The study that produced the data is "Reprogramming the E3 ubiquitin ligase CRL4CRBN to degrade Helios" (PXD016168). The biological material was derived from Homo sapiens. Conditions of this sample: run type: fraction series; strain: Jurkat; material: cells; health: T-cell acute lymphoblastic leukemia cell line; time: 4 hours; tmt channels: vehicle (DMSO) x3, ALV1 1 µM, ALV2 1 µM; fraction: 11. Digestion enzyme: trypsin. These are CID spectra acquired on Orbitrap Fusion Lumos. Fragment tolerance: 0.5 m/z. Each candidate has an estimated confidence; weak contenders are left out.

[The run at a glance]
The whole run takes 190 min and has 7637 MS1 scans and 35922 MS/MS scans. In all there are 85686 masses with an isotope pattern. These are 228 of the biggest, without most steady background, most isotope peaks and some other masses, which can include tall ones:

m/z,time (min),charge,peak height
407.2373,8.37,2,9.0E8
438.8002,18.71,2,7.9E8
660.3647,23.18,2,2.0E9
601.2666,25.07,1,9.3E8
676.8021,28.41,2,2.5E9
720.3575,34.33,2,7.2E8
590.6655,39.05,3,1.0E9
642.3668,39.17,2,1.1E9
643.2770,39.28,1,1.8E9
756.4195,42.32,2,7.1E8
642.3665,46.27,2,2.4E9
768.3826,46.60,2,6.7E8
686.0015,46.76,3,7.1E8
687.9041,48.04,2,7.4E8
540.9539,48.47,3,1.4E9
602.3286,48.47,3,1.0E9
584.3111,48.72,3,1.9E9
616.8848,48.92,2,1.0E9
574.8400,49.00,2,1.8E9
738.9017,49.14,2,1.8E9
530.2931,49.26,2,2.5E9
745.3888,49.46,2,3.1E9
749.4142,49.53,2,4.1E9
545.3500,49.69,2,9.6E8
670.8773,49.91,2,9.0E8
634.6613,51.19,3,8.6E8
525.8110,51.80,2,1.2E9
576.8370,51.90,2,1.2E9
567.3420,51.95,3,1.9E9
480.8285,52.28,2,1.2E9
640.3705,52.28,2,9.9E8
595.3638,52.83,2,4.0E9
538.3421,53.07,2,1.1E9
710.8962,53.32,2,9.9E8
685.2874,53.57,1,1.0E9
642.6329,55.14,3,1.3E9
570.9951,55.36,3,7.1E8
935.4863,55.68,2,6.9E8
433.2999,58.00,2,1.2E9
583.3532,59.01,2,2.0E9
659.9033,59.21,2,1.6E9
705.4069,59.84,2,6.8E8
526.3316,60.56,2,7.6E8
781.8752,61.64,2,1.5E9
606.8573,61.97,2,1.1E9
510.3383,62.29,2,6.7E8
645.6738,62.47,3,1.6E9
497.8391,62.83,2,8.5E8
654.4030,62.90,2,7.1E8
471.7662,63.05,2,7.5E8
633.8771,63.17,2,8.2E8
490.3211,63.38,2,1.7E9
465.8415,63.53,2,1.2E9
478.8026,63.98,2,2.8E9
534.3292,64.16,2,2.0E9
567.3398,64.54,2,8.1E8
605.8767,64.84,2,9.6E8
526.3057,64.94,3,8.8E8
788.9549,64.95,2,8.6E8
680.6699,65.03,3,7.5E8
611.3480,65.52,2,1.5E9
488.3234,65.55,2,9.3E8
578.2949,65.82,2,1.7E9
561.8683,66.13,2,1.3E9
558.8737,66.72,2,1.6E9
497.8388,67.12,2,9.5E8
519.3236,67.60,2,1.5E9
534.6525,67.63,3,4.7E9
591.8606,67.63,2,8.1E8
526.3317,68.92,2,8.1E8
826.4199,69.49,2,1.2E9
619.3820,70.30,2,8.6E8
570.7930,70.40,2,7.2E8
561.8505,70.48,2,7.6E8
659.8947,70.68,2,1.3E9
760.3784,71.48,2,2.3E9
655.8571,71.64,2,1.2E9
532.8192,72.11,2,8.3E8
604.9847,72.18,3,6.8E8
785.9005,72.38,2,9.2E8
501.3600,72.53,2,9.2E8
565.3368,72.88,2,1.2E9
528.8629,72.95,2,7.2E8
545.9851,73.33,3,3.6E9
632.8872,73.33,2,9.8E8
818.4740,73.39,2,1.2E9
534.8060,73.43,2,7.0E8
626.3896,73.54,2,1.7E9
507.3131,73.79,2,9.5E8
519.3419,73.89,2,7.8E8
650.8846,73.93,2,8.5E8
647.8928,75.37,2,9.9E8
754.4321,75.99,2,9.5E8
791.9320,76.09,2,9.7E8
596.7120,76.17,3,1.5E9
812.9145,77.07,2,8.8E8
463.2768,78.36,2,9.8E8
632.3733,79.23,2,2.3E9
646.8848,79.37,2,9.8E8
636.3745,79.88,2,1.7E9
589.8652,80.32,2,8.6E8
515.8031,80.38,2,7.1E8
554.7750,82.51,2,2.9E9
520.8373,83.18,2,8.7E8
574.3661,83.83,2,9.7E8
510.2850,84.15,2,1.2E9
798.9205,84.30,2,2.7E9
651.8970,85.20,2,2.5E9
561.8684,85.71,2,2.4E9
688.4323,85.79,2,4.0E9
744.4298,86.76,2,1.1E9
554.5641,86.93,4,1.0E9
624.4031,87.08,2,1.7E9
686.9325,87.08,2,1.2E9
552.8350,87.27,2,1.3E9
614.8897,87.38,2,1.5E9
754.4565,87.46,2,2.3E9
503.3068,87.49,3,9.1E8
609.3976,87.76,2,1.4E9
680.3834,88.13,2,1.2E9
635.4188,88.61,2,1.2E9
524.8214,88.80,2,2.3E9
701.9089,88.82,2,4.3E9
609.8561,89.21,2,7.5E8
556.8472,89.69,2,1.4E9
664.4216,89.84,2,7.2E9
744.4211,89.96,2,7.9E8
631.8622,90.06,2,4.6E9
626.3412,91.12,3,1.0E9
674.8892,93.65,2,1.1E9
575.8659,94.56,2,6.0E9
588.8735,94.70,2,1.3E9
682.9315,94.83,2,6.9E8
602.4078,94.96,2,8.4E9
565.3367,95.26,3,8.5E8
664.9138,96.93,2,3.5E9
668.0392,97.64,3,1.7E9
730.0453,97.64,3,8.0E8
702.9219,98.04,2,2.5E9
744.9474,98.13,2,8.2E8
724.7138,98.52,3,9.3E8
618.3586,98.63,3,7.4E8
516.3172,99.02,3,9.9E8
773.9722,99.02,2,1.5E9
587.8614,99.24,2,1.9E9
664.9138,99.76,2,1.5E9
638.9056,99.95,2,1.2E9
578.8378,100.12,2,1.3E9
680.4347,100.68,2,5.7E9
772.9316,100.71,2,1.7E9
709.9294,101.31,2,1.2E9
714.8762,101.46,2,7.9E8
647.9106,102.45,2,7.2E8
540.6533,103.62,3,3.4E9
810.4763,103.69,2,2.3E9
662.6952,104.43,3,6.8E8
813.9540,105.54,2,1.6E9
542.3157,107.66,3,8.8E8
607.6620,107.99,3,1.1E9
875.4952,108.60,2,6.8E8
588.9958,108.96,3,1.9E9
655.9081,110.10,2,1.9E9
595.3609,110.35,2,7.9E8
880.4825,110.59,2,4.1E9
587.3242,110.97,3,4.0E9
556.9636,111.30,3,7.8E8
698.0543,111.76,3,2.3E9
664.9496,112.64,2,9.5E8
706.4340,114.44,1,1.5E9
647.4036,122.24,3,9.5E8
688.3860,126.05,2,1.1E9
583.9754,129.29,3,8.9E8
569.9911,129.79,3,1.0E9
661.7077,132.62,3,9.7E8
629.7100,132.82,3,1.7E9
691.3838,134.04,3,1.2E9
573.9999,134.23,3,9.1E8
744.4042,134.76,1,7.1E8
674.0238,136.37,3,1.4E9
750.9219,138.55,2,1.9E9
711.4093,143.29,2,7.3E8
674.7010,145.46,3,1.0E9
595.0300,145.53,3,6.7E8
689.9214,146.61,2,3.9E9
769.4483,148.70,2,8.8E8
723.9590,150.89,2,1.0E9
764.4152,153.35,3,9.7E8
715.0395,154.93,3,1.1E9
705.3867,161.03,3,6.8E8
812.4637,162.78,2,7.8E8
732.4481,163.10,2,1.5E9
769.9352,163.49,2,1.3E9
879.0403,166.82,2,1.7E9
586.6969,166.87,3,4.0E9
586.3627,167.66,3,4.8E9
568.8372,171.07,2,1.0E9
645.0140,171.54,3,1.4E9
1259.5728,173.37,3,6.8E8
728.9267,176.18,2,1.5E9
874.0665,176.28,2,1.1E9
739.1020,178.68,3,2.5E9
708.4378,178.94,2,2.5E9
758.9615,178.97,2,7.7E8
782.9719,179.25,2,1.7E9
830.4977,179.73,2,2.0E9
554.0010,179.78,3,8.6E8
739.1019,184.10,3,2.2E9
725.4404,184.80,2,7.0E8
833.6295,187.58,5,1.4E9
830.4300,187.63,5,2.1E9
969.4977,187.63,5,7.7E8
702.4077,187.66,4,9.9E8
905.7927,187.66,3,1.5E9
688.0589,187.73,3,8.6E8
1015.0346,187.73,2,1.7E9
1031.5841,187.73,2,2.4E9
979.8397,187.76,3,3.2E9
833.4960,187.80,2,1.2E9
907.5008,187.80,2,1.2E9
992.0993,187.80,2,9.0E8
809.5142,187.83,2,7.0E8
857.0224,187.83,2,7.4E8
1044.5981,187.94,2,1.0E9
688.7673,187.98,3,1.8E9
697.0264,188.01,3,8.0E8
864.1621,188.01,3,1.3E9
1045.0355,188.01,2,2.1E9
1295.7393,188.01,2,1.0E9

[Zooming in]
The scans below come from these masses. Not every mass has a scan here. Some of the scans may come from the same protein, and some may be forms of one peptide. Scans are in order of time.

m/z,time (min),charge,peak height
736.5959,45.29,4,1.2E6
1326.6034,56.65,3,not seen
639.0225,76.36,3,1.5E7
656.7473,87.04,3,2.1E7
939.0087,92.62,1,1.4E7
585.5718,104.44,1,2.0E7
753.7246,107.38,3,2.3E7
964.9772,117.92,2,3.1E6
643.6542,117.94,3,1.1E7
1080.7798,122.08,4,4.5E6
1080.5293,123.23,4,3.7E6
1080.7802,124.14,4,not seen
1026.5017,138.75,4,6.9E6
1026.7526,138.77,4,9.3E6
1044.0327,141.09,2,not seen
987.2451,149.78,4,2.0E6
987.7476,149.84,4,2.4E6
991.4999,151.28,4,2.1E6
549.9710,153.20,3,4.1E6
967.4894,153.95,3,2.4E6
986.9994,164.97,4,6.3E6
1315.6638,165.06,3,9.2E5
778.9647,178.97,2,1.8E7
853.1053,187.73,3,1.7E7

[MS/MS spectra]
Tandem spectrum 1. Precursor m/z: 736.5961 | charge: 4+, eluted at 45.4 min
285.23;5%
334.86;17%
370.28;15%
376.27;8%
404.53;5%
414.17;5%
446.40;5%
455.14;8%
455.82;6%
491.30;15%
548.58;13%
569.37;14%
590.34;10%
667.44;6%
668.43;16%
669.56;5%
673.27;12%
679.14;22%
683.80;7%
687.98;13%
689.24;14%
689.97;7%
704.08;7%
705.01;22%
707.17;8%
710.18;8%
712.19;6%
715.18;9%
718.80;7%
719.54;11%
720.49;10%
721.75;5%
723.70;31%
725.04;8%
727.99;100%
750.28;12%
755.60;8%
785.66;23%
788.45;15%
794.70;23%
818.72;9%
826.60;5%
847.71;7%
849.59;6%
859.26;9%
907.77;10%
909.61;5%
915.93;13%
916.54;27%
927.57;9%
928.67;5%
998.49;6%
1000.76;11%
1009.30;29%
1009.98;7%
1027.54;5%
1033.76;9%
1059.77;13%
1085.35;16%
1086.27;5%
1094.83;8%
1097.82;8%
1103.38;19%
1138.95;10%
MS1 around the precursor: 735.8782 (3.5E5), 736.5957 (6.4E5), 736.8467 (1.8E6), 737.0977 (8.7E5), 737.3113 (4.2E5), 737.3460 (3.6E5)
Interpreted peaks:
491.30,y4
590.34,y5 +V
750.28,y6 +C[+57.0215]
687.98,y12++
794.70,y14++ +VN
859.26,y15++ +E
915.93,y16++ +N
1009.30,y17++ +W
673.27,y17+++
1059.77,y18++ +T
1103.38,y19++ +S
1138.95,y20++ +A
569.37,b3 +[+229.1629]-NPQ
668.43,b4 +V
826.60,b6 +AS
927.57,b7 +T
1033.76,b17++
1097.82,b18++ +Q
909.61,b7-H2O
785.66,b12++ or y14-H2O++
669.56,b4 M+1
928.67,b7 M+1
Interpretation: [+229.1629]-NPQVASTWNEVNSHSNAQC[+57.0215]VSNN[+0.9840]R
ID confidence: medium
Alternatives: [+229.1629]-NPQVASTWNEVNSHSNAQC[+57.0215]VSN[+0.9840]NR (very low)
The peaks do not settle the modification site.

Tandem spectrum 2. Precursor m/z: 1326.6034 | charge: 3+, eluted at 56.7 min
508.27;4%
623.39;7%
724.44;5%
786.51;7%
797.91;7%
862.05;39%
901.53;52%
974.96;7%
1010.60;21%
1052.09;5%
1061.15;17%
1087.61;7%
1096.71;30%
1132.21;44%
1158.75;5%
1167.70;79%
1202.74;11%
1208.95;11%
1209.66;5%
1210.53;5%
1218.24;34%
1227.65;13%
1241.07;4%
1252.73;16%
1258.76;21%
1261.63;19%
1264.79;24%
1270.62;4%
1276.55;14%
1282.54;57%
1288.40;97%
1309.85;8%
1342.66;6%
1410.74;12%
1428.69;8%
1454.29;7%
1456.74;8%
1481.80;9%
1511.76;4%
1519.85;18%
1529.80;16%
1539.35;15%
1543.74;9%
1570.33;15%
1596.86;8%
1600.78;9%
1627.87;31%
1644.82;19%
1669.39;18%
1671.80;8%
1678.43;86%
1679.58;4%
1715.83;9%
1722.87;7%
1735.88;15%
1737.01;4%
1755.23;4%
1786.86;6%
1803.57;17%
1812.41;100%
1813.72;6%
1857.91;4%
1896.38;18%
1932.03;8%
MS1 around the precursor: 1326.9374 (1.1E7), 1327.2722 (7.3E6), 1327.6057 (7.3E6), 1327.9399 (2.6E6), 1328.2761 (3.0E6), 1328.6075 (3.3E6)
Interpreted peaks:
623.39,y7
724.44,y8 +T
1342.66,y14
1456.74,y15 +N
1543.74,y16 +S
1644.82,y17 +T
1715.83,y18 +A
1786.86,y19 +A
1857.91,y20 +A
1539.35,y31++
1596.86,y32++ +D
786.51,b6
901.53,b7 +D
797.91,b13++
1722.87,b14 +Q
862.05,b14++
974.96,b16++ +PE
1010.60,b17++ +A
1061.15,b18++ +T
1096.71,b19++ +A
1132.21,b20++ +A
1167.70,b21++ +A
1218.24,b22++ +T
1261.63,b23++ +S
1410.74,b26++ +NPS
1454.29,b27++ +S
1519.85,b28++ +M
1570.33,b29++ +T
1627.87,b30++ +D
1678.43,b31++ +T
1755.23,b33++ +PG
1812.41,b34++ +N
1896.38,b36++ +PA
508.27,y6-H2O
1227.65,y13-H2O
1481.80,y30-H2O++
1087.61,b19-H2O++
1252.73,b23-H2O++
1309.85,b24-H2O++
1669.39,b31-H2O++
1803.57,b34-H2O++
Interpretation: [+229.1629]-NAGNAEDPHTETQQPEATAAATSNPSSMTDTPGNPAAP
ID confidence: high

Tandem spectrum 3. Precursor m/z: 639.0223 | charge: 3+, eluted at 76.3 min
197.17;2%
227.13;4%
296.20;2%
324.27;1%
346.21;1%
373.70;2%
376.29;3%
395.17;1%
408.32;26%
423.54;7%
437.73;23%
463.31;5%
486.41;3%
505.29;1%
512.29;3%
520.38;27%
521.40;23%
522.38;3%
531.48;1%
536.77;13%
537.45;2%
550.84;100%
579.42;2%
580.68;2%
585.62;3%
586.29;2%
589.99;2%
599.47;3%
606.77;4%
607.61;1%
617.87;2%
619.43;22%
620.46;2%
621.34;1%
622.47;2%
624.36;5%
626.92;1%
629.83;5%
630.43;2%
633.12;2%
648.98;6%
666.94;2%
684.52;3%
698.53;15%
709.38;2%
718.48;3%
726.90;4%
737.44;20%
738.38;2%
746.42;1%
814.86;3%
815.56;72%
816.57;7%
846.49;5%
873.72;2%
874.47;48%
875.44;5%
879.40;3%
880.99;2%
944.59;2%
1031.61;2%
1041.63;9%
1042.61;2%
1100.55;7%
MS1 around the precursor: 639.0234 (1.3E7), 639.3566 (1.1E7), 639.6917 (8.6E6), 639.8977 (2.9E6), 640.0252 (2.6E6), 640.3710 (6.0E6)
Interpreted peaks:
376.29,y1 +K[+229.1629]
463.31,y2 +S
520.38,y3 +G
619.43,y4 +V
718.48,y5 +V
815.56,y6 +P
408.32,y6++
944.59,y7 +E
1041.63,y8 +P
624.36,b3 +[+229.1629]-C[+57.0215]SF
737.44,b4 +L
874.47,b5 +H
437.73,b5++
486.41,b6++ +P
1100.55,b7 +E
550.84,b7++
599.47,b8++ +P
648.98,b9++ +V
698.53,b10++ +V
726.90,b11++ +G
512.29,y8-H2O++
846.49,a5
620.46,y4 M+1
738.38,b4 M+1
816.57,y6 M+1
875.44,b5 M+1
1042.61,y8 M+1
Interpretation: [+229.1629]-C[+57.0215]SFLHPEPVVGSK[+229.1629]
ID confidence: high

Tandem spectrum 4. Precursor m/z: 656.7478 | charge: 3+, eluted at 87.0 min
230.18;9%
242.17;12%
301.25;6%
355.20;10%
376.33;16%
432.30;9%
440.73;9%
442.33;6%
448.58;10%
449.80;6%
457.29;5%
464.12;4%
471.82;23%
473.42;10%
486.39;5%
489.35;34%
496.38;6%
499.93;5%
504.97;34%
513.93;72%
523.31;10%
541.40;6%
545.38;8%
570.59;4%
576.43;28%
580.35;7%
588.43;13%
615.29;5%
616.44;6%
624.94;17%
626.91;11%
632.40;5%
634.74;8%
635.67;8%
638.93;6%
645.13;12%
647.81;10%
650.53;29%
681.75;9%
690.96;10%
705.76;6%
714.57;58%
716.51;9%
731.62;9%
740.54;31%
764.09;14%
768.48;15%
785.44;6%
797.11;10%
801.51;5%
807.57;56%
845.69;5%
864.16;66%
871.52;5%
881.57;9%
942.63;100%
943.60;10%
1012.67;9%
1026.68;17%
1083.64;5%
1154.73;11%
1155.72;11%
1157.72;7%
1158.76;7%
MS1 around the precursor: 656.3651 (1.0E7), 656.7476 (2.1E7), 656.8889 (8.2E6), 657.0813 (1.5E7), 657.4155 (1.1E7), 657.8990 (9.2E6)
Interpreted peaks:
376.33,y1 +K[+229.1629]
489.35,y2 +I
588.43,y3 +V
716.51,y4 +Q
845.69,y5 +E
942.63,y6 +P
471.82,y6++
650.53,y7++ +K[+229.1629]
714.57,y8++ +Q
764.09,y9++ +V
807.57,y10++ +S
864.16,y11++ +L
576.43,y11+++
242.17,b2 +LQ
355.20,b3 +L
442.33,b4 +S
541.40,b5 +V
1026.68,b7 +QK[+229.1629]
513.93,b7++
626.91,b9++ +PE
690.96,b10++ +Q
740.54,b11++ +V
797.11,b12++ +I
523.31,b5-H2O
504.97,b7-H2O++
731.62,b11-H2O++
943.60,y6 M+1
Interpretation: LQLSVQK[+229.1629]PEQVIK[+229.1629]
ID confidence: high

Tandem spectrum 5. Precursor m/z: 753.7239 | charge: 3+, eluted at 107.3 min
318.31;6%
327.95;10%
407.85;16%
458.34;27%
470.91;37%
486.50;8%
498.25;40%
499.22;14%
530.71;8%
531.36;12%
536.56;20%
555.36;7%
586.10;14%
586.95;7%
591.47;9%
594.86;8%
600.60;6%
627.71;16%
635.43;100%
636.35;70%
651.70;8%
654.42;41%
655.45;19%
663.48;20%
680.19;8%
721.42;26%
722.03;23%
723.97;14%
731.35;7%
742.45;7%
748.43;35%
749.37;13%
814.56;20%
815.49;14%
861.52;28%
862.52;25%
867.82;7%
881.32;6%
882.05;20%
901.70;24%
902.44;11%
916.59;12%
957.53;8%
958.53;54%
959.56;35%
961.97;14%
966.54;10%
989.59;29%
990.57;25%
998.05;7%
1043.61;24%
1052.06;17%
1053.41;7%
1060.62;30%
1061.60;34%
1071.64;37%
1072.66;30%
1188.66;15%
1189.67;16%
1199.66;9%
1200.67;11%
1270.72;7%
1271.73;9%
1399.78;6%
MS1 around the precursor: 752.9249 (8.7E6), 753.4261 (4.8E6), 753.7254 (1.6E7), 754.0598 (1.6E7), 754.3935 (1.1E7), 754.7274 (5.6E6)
Interpreted peaks:
498.25,y3 +C[+57.0215]YR
635.43,y4 +H
318.31,y4++
748.43,y5 +L
861.52,y6 +I
989.59,y7 +Q
1060.62,y8 +A
1188.66,y9 +Q
594.86,y9++
651.70,y10++ +L
680.19,y11++ +G
901.70,y15++
458.34,b2 +[+229.1629]-VE
555.36,b3 +P
654.42,b4 +V
327.95,b4++
814.56,b5 +C[+57.0215]
958.53,b7 +SG
1071.64,b8 +L
536.56,b8++
1199.66,b9 +Q
600.60,b9++
1270.72,b10 +A
961.97,b15++
731.35,y5-NH3
591.47,b9-H2O++
499.22,y3 M+1
655.45,b4 M+1
749.37,y5 M+1
959.56,b7 M+1
1072.66,b8 M+1
Interpretation: [+229.1629]-VEPVC[+57.0215]SGLQAQILHC[+57.0215]YR
ID confidence: high

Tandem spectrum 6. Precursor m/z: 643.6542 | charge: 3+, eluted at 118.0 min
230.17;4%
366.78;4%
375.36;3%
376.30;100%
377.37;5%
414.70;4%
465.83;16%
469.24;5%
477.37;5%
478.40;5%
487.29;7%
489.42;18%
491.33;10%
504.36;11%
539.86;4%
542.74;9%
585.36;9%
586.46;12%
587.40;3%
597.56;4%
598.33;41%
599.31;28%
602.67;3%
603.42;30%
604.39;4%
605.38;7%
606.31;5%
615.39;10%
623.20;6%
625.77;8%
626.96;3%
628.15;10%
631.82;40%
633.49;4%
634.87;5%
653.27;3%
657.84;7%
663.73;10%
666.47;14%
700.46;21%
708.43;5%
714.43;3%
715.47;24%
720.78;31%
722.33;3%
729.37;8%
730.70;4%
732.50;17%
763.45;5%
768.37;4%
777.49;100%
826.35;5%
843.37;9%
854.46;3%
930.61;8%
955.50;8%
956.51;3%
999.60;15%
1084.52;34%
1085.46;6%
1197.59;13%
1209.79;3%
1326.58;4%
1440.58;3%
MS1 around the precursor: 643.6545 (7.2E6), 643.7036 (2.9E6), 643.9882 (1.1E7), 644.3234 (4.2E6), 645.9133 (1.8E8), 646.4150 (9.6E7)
Interpreted peaks:
376.30,y1 +K[+229.1629]
489.42,y2 +L
603.42,y3 +N
732.50,y4 +E
366.78,y4++
666.47,y9++
469.24,b4
598.33,b5 +E
826.35,b7 +PM
955.50,b8 +E
478.40,b8++
1084.52,b9 +E
542.74,b9++
1197.59,b10 +I
1326.58,b11 +E
663.73,b11++
1440.58,b12 +N
720.78,b12++
777.49,b13++ +L
585.36,y3-H2O
586.46,y3-NH3
714.43,y4-H2O
715.47,y4-NH3
768.37,b13-H2O++
377.37,y1 M+1
587.40,y3-NH3 M+1
604.39,y3 M+1
1085.46,b9 M+1
Interpretation: DPQQEPMEEIENLK[+229.1629]
ID confidence: high

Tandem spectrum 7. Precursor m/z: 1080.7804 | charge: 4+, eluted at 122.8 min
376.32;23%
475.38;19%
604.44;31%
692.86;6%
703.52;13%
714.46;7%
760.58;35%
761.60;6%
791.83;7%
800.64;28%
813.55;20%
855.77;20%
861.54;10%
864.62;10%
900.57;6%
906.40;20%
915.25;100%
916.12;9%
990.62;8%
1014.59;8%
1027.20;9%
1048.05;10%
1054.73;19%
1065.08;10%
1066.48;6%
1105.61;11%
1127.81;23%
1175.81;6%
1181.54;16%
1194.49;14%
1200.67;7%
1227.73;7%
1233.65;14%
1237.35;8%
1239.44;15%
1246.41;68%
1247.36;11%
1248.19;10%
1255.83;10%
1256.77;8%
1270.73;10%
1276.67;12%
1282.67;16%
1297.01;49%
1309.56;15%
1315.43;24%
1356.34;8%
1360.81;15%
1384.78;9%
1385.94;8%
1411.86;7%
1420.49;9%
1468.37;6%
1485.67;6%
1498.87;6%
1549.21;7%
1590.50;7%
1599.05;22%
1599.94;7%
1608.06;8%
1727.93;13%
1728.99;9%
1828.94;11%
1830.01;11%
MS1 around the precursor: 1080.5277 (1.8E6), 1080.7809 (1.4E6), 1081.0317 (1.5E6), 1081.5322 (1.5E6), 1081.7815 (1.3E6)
Interpreted peaks:
376.32,y1 +K[+229.1629]
475.38,y2 +V
604.44,y3 +E
703.52,y4 +V
760.58,y5 +G
861.54,y6 +T
990.62,y7 +E
1105.61,y8 +D
1246.41,y20++
1297.01,y21++ +T
1360.81,y22++ +Q
1468.37,y24++ +NT
714.46,b5
813.55,b6 +V
900.57,b7 +S
1014.59,b8 +N
1255.83,b10 +IQ
1384.78,b11 +E
692.86,b11++
1498.87,b12 +N
800.64,b13++ +T
1727.93,b14 +Q
864.62,b14++
1828.94,b15 +T
915.25,b15++
1608.06,b27++
1237.35,y20-H2O++
1054.73,b18-H2O++
1420.49,b24-H2O++
1549.21,b26-H2O++
1599.05,b27-H2O++
1227.73,a10
1127.81,b19++ or b9
761.60,y5 M+1
1385.94,b11 M+1
1728.99,b14 M+1
1830.01,b15 M+1
Interpretation: [+229.1629]-VQGEAVSNIQENTQTPTVQEESEEEEVDETGVEVK[+229.1629] via the M+1 peak
ID confidence: fairly high

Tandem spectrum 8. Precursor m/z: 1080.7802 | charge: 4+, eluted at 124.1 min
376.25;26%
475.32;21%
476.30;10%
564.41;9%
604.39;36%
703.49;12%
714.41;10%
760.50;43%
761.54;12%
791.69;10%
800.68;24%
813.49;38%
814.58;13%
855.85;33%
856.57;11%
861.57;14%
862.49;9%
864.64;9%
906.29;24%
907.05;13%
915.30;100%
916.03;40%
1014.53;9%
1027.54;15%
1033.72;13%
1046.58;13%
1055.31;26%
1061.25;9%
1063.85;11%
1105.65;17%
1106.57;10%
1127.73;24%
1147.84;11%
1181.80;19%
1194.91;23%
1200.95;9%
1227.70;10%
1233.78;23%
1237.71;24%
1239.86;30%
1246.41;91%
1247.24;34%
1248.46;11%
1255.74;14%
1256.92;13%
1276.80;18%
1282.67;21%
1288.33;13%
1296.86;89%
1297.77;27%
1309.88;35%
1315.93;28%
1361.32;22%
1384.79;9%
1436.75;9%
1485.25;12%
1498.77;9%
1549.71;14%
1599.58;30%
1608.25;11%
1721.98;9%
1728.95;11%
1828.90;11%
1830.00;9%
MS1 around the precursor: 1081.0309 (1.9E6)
Interpreted peaks:
376.25,y1 +K[+229.1629]
475.32,y2 +V
604.39,y3 +E
703.49,y4 +V
760.50,y5 +G
861.57,y6 +T
1105.65,y8 +DE
1033.72,y16++
1246.41,y20++
1296.86,y21++ +T
714.41,b5
813.49,b6 +V
1014.53,b8 +SN
1255.74,b10 +IQ
1384.79,b11 +E
1498.77,b12 +N
864.64,b14++ +TQ
1828.90,b15 +T
1063.85,b18++ +PTV
1608.25,b27++
1227.70,a10
1127.73,b19++ or b9
761.54,y5 M+1
814.58,b6 M+1
862.49,y6 M+1
1106.57,y8 M+1
1830.00,b15 M+1
Interpretation: [+229.1629]-VQGEAVSNIQENTQTPTVQEESEEEEVDETGVEVK[+229.1629] via the M+1 peak
ID confidence: fairly high

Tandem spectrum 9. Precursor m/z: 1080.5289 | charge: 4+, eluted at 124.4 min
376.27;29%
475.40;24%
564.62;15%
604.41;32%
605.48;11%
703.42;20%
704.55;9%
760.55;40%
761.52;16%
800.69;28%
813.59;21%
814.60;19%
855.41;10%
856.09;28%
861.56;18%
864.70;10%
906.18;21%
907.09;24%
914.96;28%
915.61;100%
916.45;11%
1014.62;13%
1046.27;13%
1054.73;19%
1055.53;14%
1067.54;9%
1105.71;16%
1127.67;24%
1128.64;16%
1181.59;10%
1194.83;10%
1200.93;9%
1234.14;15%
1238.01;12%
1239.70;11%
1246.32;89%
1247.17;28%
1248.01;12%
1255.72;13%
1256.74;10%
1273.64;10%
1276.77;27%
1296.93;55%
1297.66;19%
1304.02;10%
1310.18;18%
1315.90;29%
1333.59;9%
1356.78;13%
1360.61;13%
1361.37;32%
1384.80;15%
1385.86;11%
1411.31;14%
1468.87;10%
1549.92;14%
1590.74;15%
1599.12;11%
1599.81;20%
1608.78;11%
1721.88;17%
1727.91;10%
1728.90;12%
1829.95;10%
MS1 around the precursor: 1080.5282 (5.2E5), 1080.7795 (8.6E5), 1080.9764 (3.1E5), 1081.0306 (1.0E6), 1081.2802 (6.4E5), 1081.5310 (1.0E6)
Interpreted peaks:
376.27,y1 +K[+229.1629]
475.40,y2 +V
604.41,y3 +E
703.42,y4 +V
760.55,y5 +G
861.56,y6 +T
1105.71,y8 +DE
1333.59,y10 +EV
1246.32,y20++
1296.93,y21++ +T
1360.61,y22++ +Q
1411.31,y23++ +T
813.59,b6
1014.62,b8 +SN
1127.67,b9 +I
1255.72,b10 +Q
1384.80,b11 +E
1599.81,b13 +NT
1727.91,b14 +Q
1829.95,y31-H2O++
1054.73,b18-H2O++
1356.78,a11
605.48,y3 M+1
704.55,y4 M+1
761.52,y5 M+1
1128.64,b9 M+1
1385.86,b11 M+1
1728.90,b14 M+1
Interpretation: [+229.1629]-VQGEAVSNIQENTQTPTVQEESEEEEVDETGVEVK[+229.1629]
ID confidence: high

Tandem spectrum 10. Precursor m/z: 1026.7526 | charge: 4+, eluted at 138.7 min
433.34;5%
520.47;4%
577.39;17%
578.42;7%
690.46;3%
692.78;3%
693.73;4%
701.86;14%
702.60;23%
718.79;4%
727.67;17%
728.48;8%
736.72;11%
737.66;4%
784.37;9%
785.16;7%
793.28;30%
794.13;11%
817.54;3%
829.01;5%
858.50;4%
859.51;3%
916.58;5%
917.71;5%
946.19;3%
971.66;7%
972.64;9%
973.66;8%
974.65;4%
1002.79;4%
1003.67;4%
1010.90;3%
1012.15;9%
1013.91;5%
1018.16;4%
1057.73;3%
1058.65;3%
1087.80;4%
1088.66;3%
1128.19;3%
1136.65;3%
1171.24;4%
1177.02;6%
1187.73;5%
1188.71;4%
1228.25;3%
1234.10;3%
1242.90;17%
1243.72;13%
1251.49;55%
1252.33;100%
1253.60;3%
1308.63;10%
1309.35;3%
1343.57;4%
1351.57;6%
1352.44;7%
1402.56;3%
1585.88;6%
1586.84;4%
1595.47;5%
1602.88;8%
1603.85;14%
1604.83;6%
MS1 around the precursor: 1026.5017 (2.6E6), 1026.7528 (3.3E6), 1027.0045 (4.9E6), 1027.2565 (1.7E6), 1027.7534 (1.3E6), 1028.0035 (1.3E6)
Interpreted peaks:
433.34,y2 +GK[+229.1629]
520.47,y3 +S
577.39,y4 +G
690.46,y5 +L
916.58,y7 +PE
1087.80,y9 +NG
1002.79,y18++
1251.49,y23++
858.50,b5
971.66,b6 +L
1187.73,b8 +SE
701.86,b10++ +NT
1602.88,b12 +SL
578.42,y4 M+1
1088.66,y9 M+1
1188.71,b8 M+1
Interpretation: [+229.1629]-IEEQELSENTSLPAEEANGSLSEEEANGPELGSGK[+229.1629] via the M+1 peak
ID confidence: low
Alternatives: [+229.1629]-IEEQELSENTSLPAEEANGSLSEEEAN[+0.9840]GPELGSGK[+229.1629] (very low); [+229.1629]-IEEQELSENTSLPAEEAN[+0.9840]GSLSEEEANGPELGSGK[+229.1629] (very low)
The extra dalton could be deamidation or an isotope peak.

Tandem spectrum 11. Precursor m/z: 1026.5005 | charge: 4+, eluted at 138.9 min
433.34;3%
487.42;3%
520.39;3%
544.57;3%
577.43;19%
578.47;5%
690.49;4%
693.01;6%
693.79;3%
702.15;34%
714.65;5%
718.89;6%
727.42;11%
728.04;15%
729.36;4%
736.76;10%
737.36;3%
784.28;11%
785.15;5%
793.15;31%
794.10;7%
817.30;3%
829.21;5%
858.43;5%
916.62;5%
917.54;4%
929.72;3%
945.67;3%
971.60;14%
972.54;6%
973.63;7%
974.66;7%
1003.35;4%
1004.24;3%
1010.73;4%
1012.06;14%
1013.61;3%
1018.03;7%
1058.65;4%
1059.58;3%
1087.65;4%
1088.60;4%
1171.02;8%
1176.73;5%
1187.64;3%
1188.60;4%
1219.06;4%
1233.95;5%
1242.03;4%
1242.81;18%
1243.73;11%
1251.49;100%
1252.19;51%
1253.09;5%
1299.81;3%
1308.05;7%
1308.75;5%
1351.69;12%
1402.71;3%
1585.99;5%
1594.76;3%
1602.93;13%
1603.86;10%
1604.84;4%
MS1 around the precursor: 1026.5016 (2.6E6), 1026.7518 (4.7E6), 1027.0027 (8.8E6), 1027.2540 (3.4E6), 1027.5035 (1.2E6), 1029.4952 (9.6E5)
Interpreted peaks:
433.34,y2 +GK[+229.1629]
520.39,y3 +S
577.43,y4 +G
690.49,y5 +L
916.62,y7 +PE
973.63,y8 +G
487.42,y8++
1087.65,y9 +N
945.67,y17++
1251.49,y23++
729.36,b4
858.43,b5 +E
971.60,b6 +L
1058.65,b7 +S
1187.64,b8 +E
1402.71,b10 +NT
702.15,b10++
1602.93,b12 +SL
578.47,y4 M+1
972.54,b6 M+1
1059.58,b7 M+1
1603.86,b12 M+1
Interpretation: [+229.1629]-IEEQELSENTSLPAEEANGSLSEEEANGPELGSGK[+229.1629]
ID confidence: high

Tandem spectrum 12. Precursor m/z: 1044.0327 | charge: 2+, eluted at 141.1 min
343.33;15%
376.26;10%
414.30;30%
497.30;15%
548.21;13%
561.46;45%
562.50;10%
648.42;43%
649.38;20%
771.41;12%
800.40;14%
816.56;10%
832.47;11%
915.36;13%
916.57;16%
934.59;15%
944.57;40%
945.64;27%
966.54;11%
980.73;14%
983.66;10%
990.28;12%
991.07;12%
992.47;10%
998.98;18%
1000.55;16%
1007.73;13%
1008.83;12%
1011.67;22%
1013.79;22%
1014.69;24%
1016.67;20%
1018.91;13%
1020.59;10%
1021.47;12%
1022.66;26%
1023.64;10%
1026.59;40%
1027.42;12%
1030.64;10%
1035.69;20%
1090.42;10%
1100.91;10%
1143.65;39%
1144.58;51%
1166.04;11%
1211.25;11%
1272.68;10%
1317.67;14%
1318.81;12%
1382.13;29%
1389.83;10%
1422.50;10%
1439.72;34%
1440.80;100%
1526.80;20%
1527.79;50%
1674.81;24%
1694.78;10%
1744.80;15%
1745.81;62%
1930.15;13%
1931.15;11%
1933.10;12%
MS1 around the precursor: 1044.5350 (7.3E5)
Interpreted peaks:
1143.65,y10
1439.72,y13 +PAQ
1526.80,y14 +S
1744.80,y16 +AF
343.33,b1 +[+229.1629]-I
414.30,b2 +A
561.46,b3 +F
648.42,b4 +S
816.56,b6 +PA
944.57,b7 +Q
1317.67,b10 +PLY
1674.81,b14-H2O
916.57,a7
562.50,b3 M+1
649.38,b4 M+1
945.64,b7 M+1
1318.81,b10 M+1
Interpretation: [+229.1629]-IAFSPAQPLYAC[+57.0215]GSYGR
ID confidence: fairly high

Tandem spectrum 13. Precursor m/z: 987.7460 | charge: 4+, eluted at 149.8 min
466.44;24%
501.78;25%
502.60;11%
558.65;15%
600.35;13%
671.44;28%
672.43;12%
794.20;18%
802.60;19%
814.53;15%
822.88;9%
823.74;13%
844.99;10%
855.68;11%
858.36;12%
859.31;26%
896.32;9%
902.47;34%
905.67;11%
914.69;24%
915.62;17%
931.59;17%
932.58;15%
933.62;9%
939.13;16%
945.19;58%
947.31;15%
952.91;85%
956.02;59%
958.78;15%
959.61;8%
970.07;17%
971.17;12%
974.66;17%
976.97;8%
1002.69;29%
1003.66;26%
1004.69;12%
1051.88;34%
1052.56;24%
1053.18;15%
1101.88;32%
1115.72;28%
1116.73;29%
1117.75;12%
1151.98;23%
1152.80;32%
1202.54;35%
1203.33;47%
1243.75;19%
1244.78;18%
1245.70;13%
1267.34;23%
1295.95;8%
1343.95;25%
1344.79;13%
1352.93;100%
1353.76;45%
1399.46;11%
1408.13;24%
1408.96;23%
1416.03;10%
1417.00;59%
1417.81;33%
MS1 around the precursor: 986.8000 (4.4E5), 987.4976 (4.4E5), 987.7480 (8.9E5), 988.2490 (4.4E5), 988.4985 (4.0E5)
Interpreted peaks:
794.20,y14++
958.78,y17++ +SIE
1051.88,y19++ +EG
1151.98,y21++ +TV
1202.54,y22++ +T
671.44,b4
931.59,b6 +ME
1002.69,b7 +A
974.66,a7
558.65,y8++ or b8++
600.35,b3 or y3-H2O
802.60,b5 or y5-H2O
1115.72,y8 or b8
1243.75,y10 or b9
672.43,b4 M+1
Interpretation: [+229.1629]-ELQAMEALQN[+0.9840]GQTTVEGSIEGQSAGAASHAMIEK[+229.1629] via the M+2 peak
ID confidence: low

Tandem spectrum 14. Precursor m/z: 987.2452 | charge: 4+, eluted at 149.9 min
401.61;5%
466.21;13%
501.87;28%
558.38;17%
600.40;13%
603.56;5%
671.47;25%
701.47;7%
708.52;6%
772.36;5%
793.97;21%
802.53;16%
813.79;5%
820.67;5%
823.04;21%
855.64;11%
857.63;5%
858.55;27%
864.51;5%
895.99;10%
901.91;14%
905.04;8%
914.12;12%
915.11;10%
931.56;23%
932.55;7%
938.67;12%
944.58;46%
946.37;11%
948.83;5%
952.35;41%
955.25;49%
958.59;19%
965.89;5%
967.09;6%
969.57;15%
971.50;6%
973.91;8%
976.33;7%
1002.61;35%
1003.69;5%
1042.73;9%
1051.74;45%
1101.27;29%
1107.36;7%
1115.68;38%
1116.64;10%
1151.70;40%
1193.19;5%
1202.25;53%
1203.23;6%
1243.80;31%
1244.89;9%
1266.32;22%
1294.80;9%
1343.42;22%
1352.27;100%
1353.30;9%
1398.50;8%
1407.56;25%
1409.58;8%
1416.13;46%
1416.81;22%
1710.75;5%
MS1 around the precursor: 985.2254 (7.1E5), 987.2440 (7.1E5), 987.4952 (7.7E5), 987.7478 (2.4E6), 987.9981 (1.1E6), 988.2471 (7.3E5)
Interpreted peaks:
820.67,y5
1243.80,y10
793.97,y14++
858.55,y15++ +E
958.59,y17++ +SI
1051.74,y19++ +EG
1101.27,y20++ +V
1151.70,y21++ +T
1202.25,y22++ +T
1266.32,y23++ +Q
1294.80,y24++ +G
901.91,y25+++ +N[+0.9840]
944.58,y26+++ +Q
600.40,b3 +[+229.1629]-ELQ
671.47,b4 +A
802.53,b5 +M
931.56,b6 +E
1002.61,b7 +A
501.87,b7++
708.52,b11++
823.04,b13++ +QT
1042.73,y19-H2O++
1193.19,y22-H2O++
1107.36,b19-H2O++
558.38,y8++ or b8++
1115.68,y8 or b8
1343.42,b24-H2O++ or y25-H2O++
1352.27,y25++ or b24++
1407.56,b26-H2O++ or y26-H2O++
1416.13,y26++ or b26++
932.55,b6 M+1
1003.69,b7 M+1
1244.89,y10 M+1
Interpretation: [+229.1629]-ELQAMEALQN[+0.9840]GQTTVEGSIEGQSAGAASHAMIEK[+229.1629]
ID confidence: medium
Alternatives: [+229.1629]-ELQAMEALQ[+0.9840]NGQTTVEGSIEGQSAGAASHAMIEK[+229.1629] (very low)
The peaks do not settle the modification site.

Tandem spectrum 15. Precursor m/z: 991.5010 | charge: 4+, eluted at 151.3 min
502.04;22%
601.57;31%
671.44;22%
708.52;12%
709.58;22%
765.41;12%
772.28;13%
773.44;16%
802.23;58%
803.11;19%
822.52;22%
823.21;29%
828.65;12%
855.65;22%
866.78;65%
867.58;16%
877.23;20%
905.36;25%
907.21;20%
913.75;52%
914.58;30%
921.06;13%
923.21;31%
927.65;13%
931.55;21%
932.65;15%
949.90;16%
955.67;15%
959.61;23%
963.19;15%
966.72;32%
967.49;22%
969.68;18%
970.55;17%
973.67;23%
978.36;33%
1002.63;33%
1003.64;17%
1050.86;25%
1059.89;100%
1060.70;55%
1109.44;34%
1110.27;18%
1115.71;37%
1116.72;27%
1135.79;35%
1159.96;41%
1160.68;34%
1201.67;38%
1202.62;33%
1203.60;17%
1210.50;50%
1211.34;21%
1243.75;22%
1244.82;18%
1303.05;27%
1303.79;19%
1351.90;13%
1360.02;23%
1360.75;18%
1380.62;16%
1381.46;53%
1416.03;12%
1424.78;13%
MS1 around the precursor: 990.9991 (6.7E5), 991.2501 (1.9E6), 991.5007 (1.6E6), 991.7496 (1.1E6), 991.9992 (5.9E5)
Interpreted peaks:
765.41,y4
973.67,y6 +HA
1060.70,y7 +S
709.58,y12++
802.23,y14++ +GQ
866.78,y15++ +E
923.21,y16++ +I
966.72,y17++ +S
1059.89,y19++ +EG
1109.44,y20++ +V
1159.96,y21++ +T
1210.50,y22++ +T
1303.05,y24++ +GQ
1360.02,y25++ +N
907.21,y25+++
949.90,y26+++ +Q
671.44,b4
931.55,b6 +ME
1002.63,b7 +A
1243.75,b9 +LQ
1351.90,b24++
1416.03,b26++ +GA
773.44,y13++ or y21+++
1115.71,b8 or b19++
932.65,b6 M+1
1003.64,b7 M+1
1244.82,b9 M+1
Interpretation: [+229.1629]-ELQAMEALQNGQTTVEGSIEGQSAGAASHAM[+15.9949]IEK[+229.1629] via the M+2 peak
ID confidence: medium
Alternatives: [+229.1629]-ELQAMEALQN[+0.9840]GQTTVEGSIEGQSAGAASHAM[+15.9949]IEK[+229.1629] via the M+1 peak (very low)
The extra dalton could be deamidation or an isotope peak.

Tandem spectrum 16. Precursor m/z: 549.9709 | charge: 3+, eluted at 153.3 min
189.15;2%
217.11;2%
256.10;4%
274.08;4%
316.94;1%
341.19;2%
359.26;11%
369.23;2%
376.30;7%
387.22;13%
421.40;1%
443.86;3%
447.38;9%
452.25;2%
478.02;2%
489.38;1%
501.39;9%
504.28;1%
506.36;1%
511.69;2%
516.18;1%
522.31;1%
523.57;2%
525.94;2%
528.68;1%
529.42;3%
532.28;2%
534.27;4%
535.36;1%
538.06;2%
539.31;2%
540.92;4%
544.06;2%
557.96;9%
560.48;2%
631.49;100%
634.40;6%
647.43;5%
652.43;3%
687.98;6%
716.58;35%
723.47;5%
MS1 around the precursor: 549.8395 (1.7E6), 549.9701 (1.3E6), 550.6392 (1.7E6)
Interpreted peaks:
376.30,y1 +K[+229.1629]
443.86,y5++
501.39,y6++ +D
557.96,y7++ +L
631.49,y8++ +F
687.98,y9++ +I
716.58,y10++ +G
217.11,b2 +DT
274.08,b3 +G
387.22,b4 +I
534.27,b5 +F
647.43,b6 +L
256.10,b3-H2O
359.26,y1-NH3 or a4
535.36,b5 M+1
Interpretation: DTGIFLDLM[+15.9949]HLK[+229.1629]
ID confidence: high

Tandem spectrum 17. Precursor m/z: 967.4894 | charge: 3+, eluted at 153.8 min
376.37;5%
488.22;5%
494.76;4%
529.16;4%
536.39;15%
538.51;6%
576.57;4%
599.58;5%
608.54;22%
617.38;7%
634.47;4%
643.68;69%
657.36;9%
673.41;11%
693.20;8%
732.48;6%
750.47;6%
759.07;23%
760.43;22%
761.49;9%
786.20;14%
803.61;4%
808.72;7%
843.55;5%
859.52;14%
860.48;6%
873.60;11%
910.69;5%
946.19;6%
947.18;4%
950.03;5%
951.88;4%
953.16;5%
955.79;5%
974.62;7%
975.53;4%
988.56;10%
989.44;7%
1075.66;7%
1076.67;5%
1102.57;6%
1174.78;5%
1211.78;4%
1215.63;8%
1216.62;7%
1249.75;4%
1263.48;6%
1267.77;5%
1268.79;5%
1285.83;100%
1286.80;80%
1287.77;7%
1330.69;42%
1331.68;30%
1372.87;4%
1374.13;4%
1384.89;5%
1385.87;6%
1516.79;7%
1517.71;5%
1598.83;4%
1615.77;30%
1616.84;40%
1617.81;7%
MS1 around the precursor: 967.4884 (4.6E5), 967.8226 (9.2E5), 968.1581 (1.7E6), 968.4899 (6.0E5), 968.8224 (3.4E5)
Interpreted peaks:
376.37,y1 +K[+229.1629]
536.39,y2 +C[+57.0215]
673.41,y3 +H
760.43,y4 +S
873.60,y5 +L
974.62,y6 +T
1075.66,y7 +T
538.51,y7++
1285.83,y9 +PL
643.68,y9++
1384.89,y10 +V
693.20,y10++
786.20,y11++ +W
843.55,y12++ +D
617.38,b3 +[+229.1629]-EEE
859.52,b5 +NQ
988.56,b6 +E
1102.57,b7 +N
1215.63,b8 +L
608.54,b8++
1330.69,b9 +D
1516.79,b10 +W
759.07,b10++
1615.77,b11 +V
1267.77,y9-H2O
1268.79,y9-NH3
1598.83,b11-NH3
761.49,y4 M+1
860.48,b5 M+1
975.53,y6 M+1
989.44,b6 M+1
1216.62,b8 M+1
1286.80,y9 M+1
1331.68,b9 M+1
1517.71,b10 M+1
Interpretation: [+229.1629]-EEENQENLDWVPLTTLSHC[+57.0215]K[+229.1629]
ID confidence: high

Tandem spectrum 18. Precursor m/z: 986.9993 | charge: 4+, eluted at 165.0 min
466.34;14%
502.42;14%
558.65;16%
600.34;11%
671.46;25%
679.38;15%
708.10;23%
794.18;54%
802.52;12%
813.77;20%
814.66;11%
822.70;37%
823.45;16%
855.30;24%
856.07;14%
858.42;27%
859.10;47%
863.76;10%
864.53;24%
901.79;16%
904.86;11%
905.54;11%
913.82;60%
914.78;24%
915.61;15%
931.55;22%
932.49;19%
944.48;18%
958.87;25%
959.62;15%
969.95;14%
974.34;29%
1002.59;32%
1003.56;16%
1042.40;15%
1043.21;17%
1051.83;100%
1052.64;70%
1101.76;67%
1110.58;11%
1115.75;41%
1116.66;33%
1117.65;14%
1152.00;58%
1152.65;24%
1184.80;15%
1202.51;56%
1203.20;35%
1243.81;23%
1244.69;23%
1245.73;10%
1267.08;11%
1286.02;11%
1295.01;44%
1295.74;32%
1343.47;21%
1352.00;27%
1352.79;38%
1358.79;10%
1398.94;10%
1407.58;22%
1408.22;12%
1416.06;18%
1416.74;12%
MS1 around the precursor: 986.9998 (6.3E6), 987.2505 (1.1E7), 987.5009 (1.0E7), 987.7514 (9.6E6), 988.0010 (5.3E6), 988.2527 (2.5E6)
Interpreted peaks:
794.18,y14++
958.87,y17++ +SIE
1051.83,y19++ +EG
1152.00,y21++ +TV
1202.51,y22++ +T
1295.01,y24++ +GQ
863.76,y24+++
901.79,y25+++ +N
944.48,y26+++ +Q
671.46,b4
802.52,b5 +M
931.55,b6 +E
1002.59,b7 +A
822.70,b13++
558.65,y8++ or b8++
600.34,b3 or y3-H2O
1243.81,y10 or b9
1352.00,y25++ or b24++
1416.06,y26++ or b26++
1003.56,b7 M+1
Interpretation: [+229.1629]-ELQAMEALQNGQTTVEGSIEGQSAGAASHAMIEK[+229.1629]
ID confidence: fairly high

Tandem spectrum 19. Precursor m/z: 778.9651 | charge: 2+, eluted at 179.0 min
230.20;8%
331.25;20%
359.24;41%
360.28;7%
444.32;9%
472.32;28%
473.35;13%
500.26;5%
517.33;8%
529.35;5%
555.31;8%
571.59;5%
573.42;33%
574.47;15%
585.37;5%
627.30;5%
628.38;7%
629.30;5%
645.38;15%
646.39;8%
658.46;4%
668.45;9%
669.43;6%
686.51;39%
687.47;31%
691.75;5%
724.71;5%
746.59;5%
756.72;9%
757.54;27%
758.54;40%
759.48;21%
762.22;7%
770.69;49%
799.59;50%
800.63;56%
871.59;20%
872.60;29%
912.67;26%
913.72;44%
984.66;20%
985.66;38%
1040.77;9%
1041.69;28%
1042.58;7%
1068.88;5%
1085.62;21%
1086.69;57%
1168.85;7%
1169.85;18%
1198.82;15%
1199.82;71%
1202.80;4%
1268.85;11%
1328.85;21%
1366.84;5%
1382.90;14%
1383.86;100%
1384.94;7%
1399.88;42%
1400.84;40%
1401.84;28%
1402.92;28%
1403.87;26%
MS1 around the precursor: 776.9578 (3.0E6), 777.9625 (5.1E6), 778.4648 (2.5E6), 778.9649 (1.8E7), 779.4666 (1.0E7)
Interpreted peaks:
517.33,y4
645.38,y5 +Q
758.54,y6 +L
871.59,y7 +L
984.66,y8 +L
1085.62,y9 +T
1198.82,y10 +L
359.24,b1 +[+229.1629]-E
472.32,b2 +L
573.42,b3 +T
686.51,b4 +L
799.59,b5 +L
912.67,b6 +L
1040.77,b7 +Q
1168.85,b8 +Q
1382.90,b10 +VD
500.26,y4-NH3
627.30,y5-H2O
628.38,y5-NH3
555.31,b3-H2O
668.45,b4-H2O
331.25,a1
444.32,a2
658.46,a4
360.28,b1 M+1
574.47,b3 M+1
646.39,y5 M+1
759.48,y6 M+1
Interpretation: [+229.1629]-ELTLLLQQVDR
ID confidence: high

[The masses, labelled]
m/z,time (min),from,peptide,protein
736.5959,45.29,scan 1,[+229.1629]-NPQVASTWNEVNSHSNAQC[+57.0215]VSNN[+0.9840]R (site uncertain),PCM1
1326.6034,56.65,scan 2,[+229.1629]-NAGNAEDPHTETQQPEATAAATSNPSSMTDTPGNPAAP,BAG3
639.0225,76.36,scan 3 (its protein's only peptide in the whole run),[+229.1629]-C[+57.0215]SFLHPEPVVGSK[+229.1629],C6orf89 (rests on one peptide)
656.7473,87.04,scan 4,LQLSVQK[+229.1629]PEQVIK[+229.1629],MED28
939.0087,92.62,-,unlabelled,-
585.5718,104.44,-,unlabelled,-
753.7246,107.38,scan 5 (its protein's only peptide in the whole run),[+229.1629]-VEPVC[+57.0215]SGLQAQILHC[+57.0215]YR,CHCHD6 (rests on one peptide)
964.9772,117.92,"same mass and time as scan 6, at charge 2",DPQQEPMEEIENLK[+229.1629],PCM1
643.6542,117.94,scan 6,DPQQEPMEEIENLK[+229.1629],PCM1
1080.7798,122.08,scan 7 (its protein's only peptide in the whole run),[+229.1629]-VQGEAVSNIQENTQTPTVQEESEEEEVDETGVEVK[+229.1629] via the M+1 peak,NACA (rests on one peptide)
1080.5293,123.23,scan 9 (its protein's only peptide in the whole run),[+229.1629]-VQGEAVSNIQENTQTPTVQEESEEEEVDETGVEVK[+229.1629],NACA (rests on one peptide)
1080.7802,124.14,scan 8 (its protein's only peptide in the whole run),[+229.1629]-VQGEAVSNIQENTQTPTVQEESEEEEVDETGVEVK[+229.1629] via the M+1 peak,NACA (rests on one peptide)
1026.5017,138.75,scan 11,[+229.1629]-IEEQELSENTSLPAEEANGSLSEEEANGPELGSGK[+229.1629],WRAP53
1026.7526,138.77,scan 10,[+229.1629]-IEEQELSENTSLPAEEANGSLSEEEANGPELGSGK[+229.1629] via the M+1 peak (uncertain),WRAP53
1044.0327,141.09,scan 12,[+229.1629]-IAFSPAQPLYAC[+57.0215]GSYGR,WRAP53
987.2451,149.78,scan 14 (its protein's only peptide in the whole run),[+229.1629]-ELQAMEALQN[+0.9840]GQTTVEGSIEGQSAGAASHAMIEK[+229.1629] (uncertain),"UNK, if the peptide is right (rests on one peptide)"
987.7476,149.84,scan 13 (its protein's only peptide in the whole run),[+229.1629]-ELQAMEALQN[+0.9840]GQTTVEGSIEGQSAGAASHAMIEK[+229.1629] via the M+2 peak (uncertain),"UNK, if the peptide is right (rests on one peptide)"
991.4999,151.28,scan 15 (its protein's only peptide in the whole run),[+229.1629]-ELQAMEALQNGQTTVEGSIEGQSAGAASHAM[+15.9949]IEK[+229.1629] via the M+2 peak (uncertain),UNK (rests on one peptide)
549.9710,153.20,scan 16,DTGIFLDLM[+15.9949]HLK[+229.1629],XRCC6
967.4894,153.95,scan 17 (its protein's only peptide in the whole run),[+229.1629]-EEENQENLDWVPLTTLSHC[+57.0215]K[+229.1629],TMEM44 (rests on one peptide)
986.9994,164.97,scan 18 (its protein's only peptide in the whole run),[+229.1629]-ELQAMEALQNGQTTVEGSIEGQSAGAASHAMIEK[+229.1629],UNK (rests on one peptide)
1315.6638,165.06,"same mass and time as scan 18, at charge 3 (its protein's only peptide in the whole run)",[+229.1629]-ELQAMEALQNGQTTVEGSIEGQSAGAASHAMIEK[+229.1629],UNK (rests on one peptide)
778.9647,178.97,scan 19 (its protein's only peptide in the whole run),[+229.1629]-ELTLLLQQVDR,MAP3K11 (rests on one peptide)
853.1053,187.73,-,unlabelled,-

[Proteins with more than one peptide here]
- Scans 1 and 6: 2 peptides of Pericentriolar material 1 protein (PCM1, Q15154). These scans cover residues 264-277 and 550-573 of its 2024 residues.
- Scans 10, 11 and 12: 2 peptides of Telomerase Cajal body protein 1 (WRAP53, Q9BUR4). These scans cover residues 93-127 and 331-347 of its 548 residues.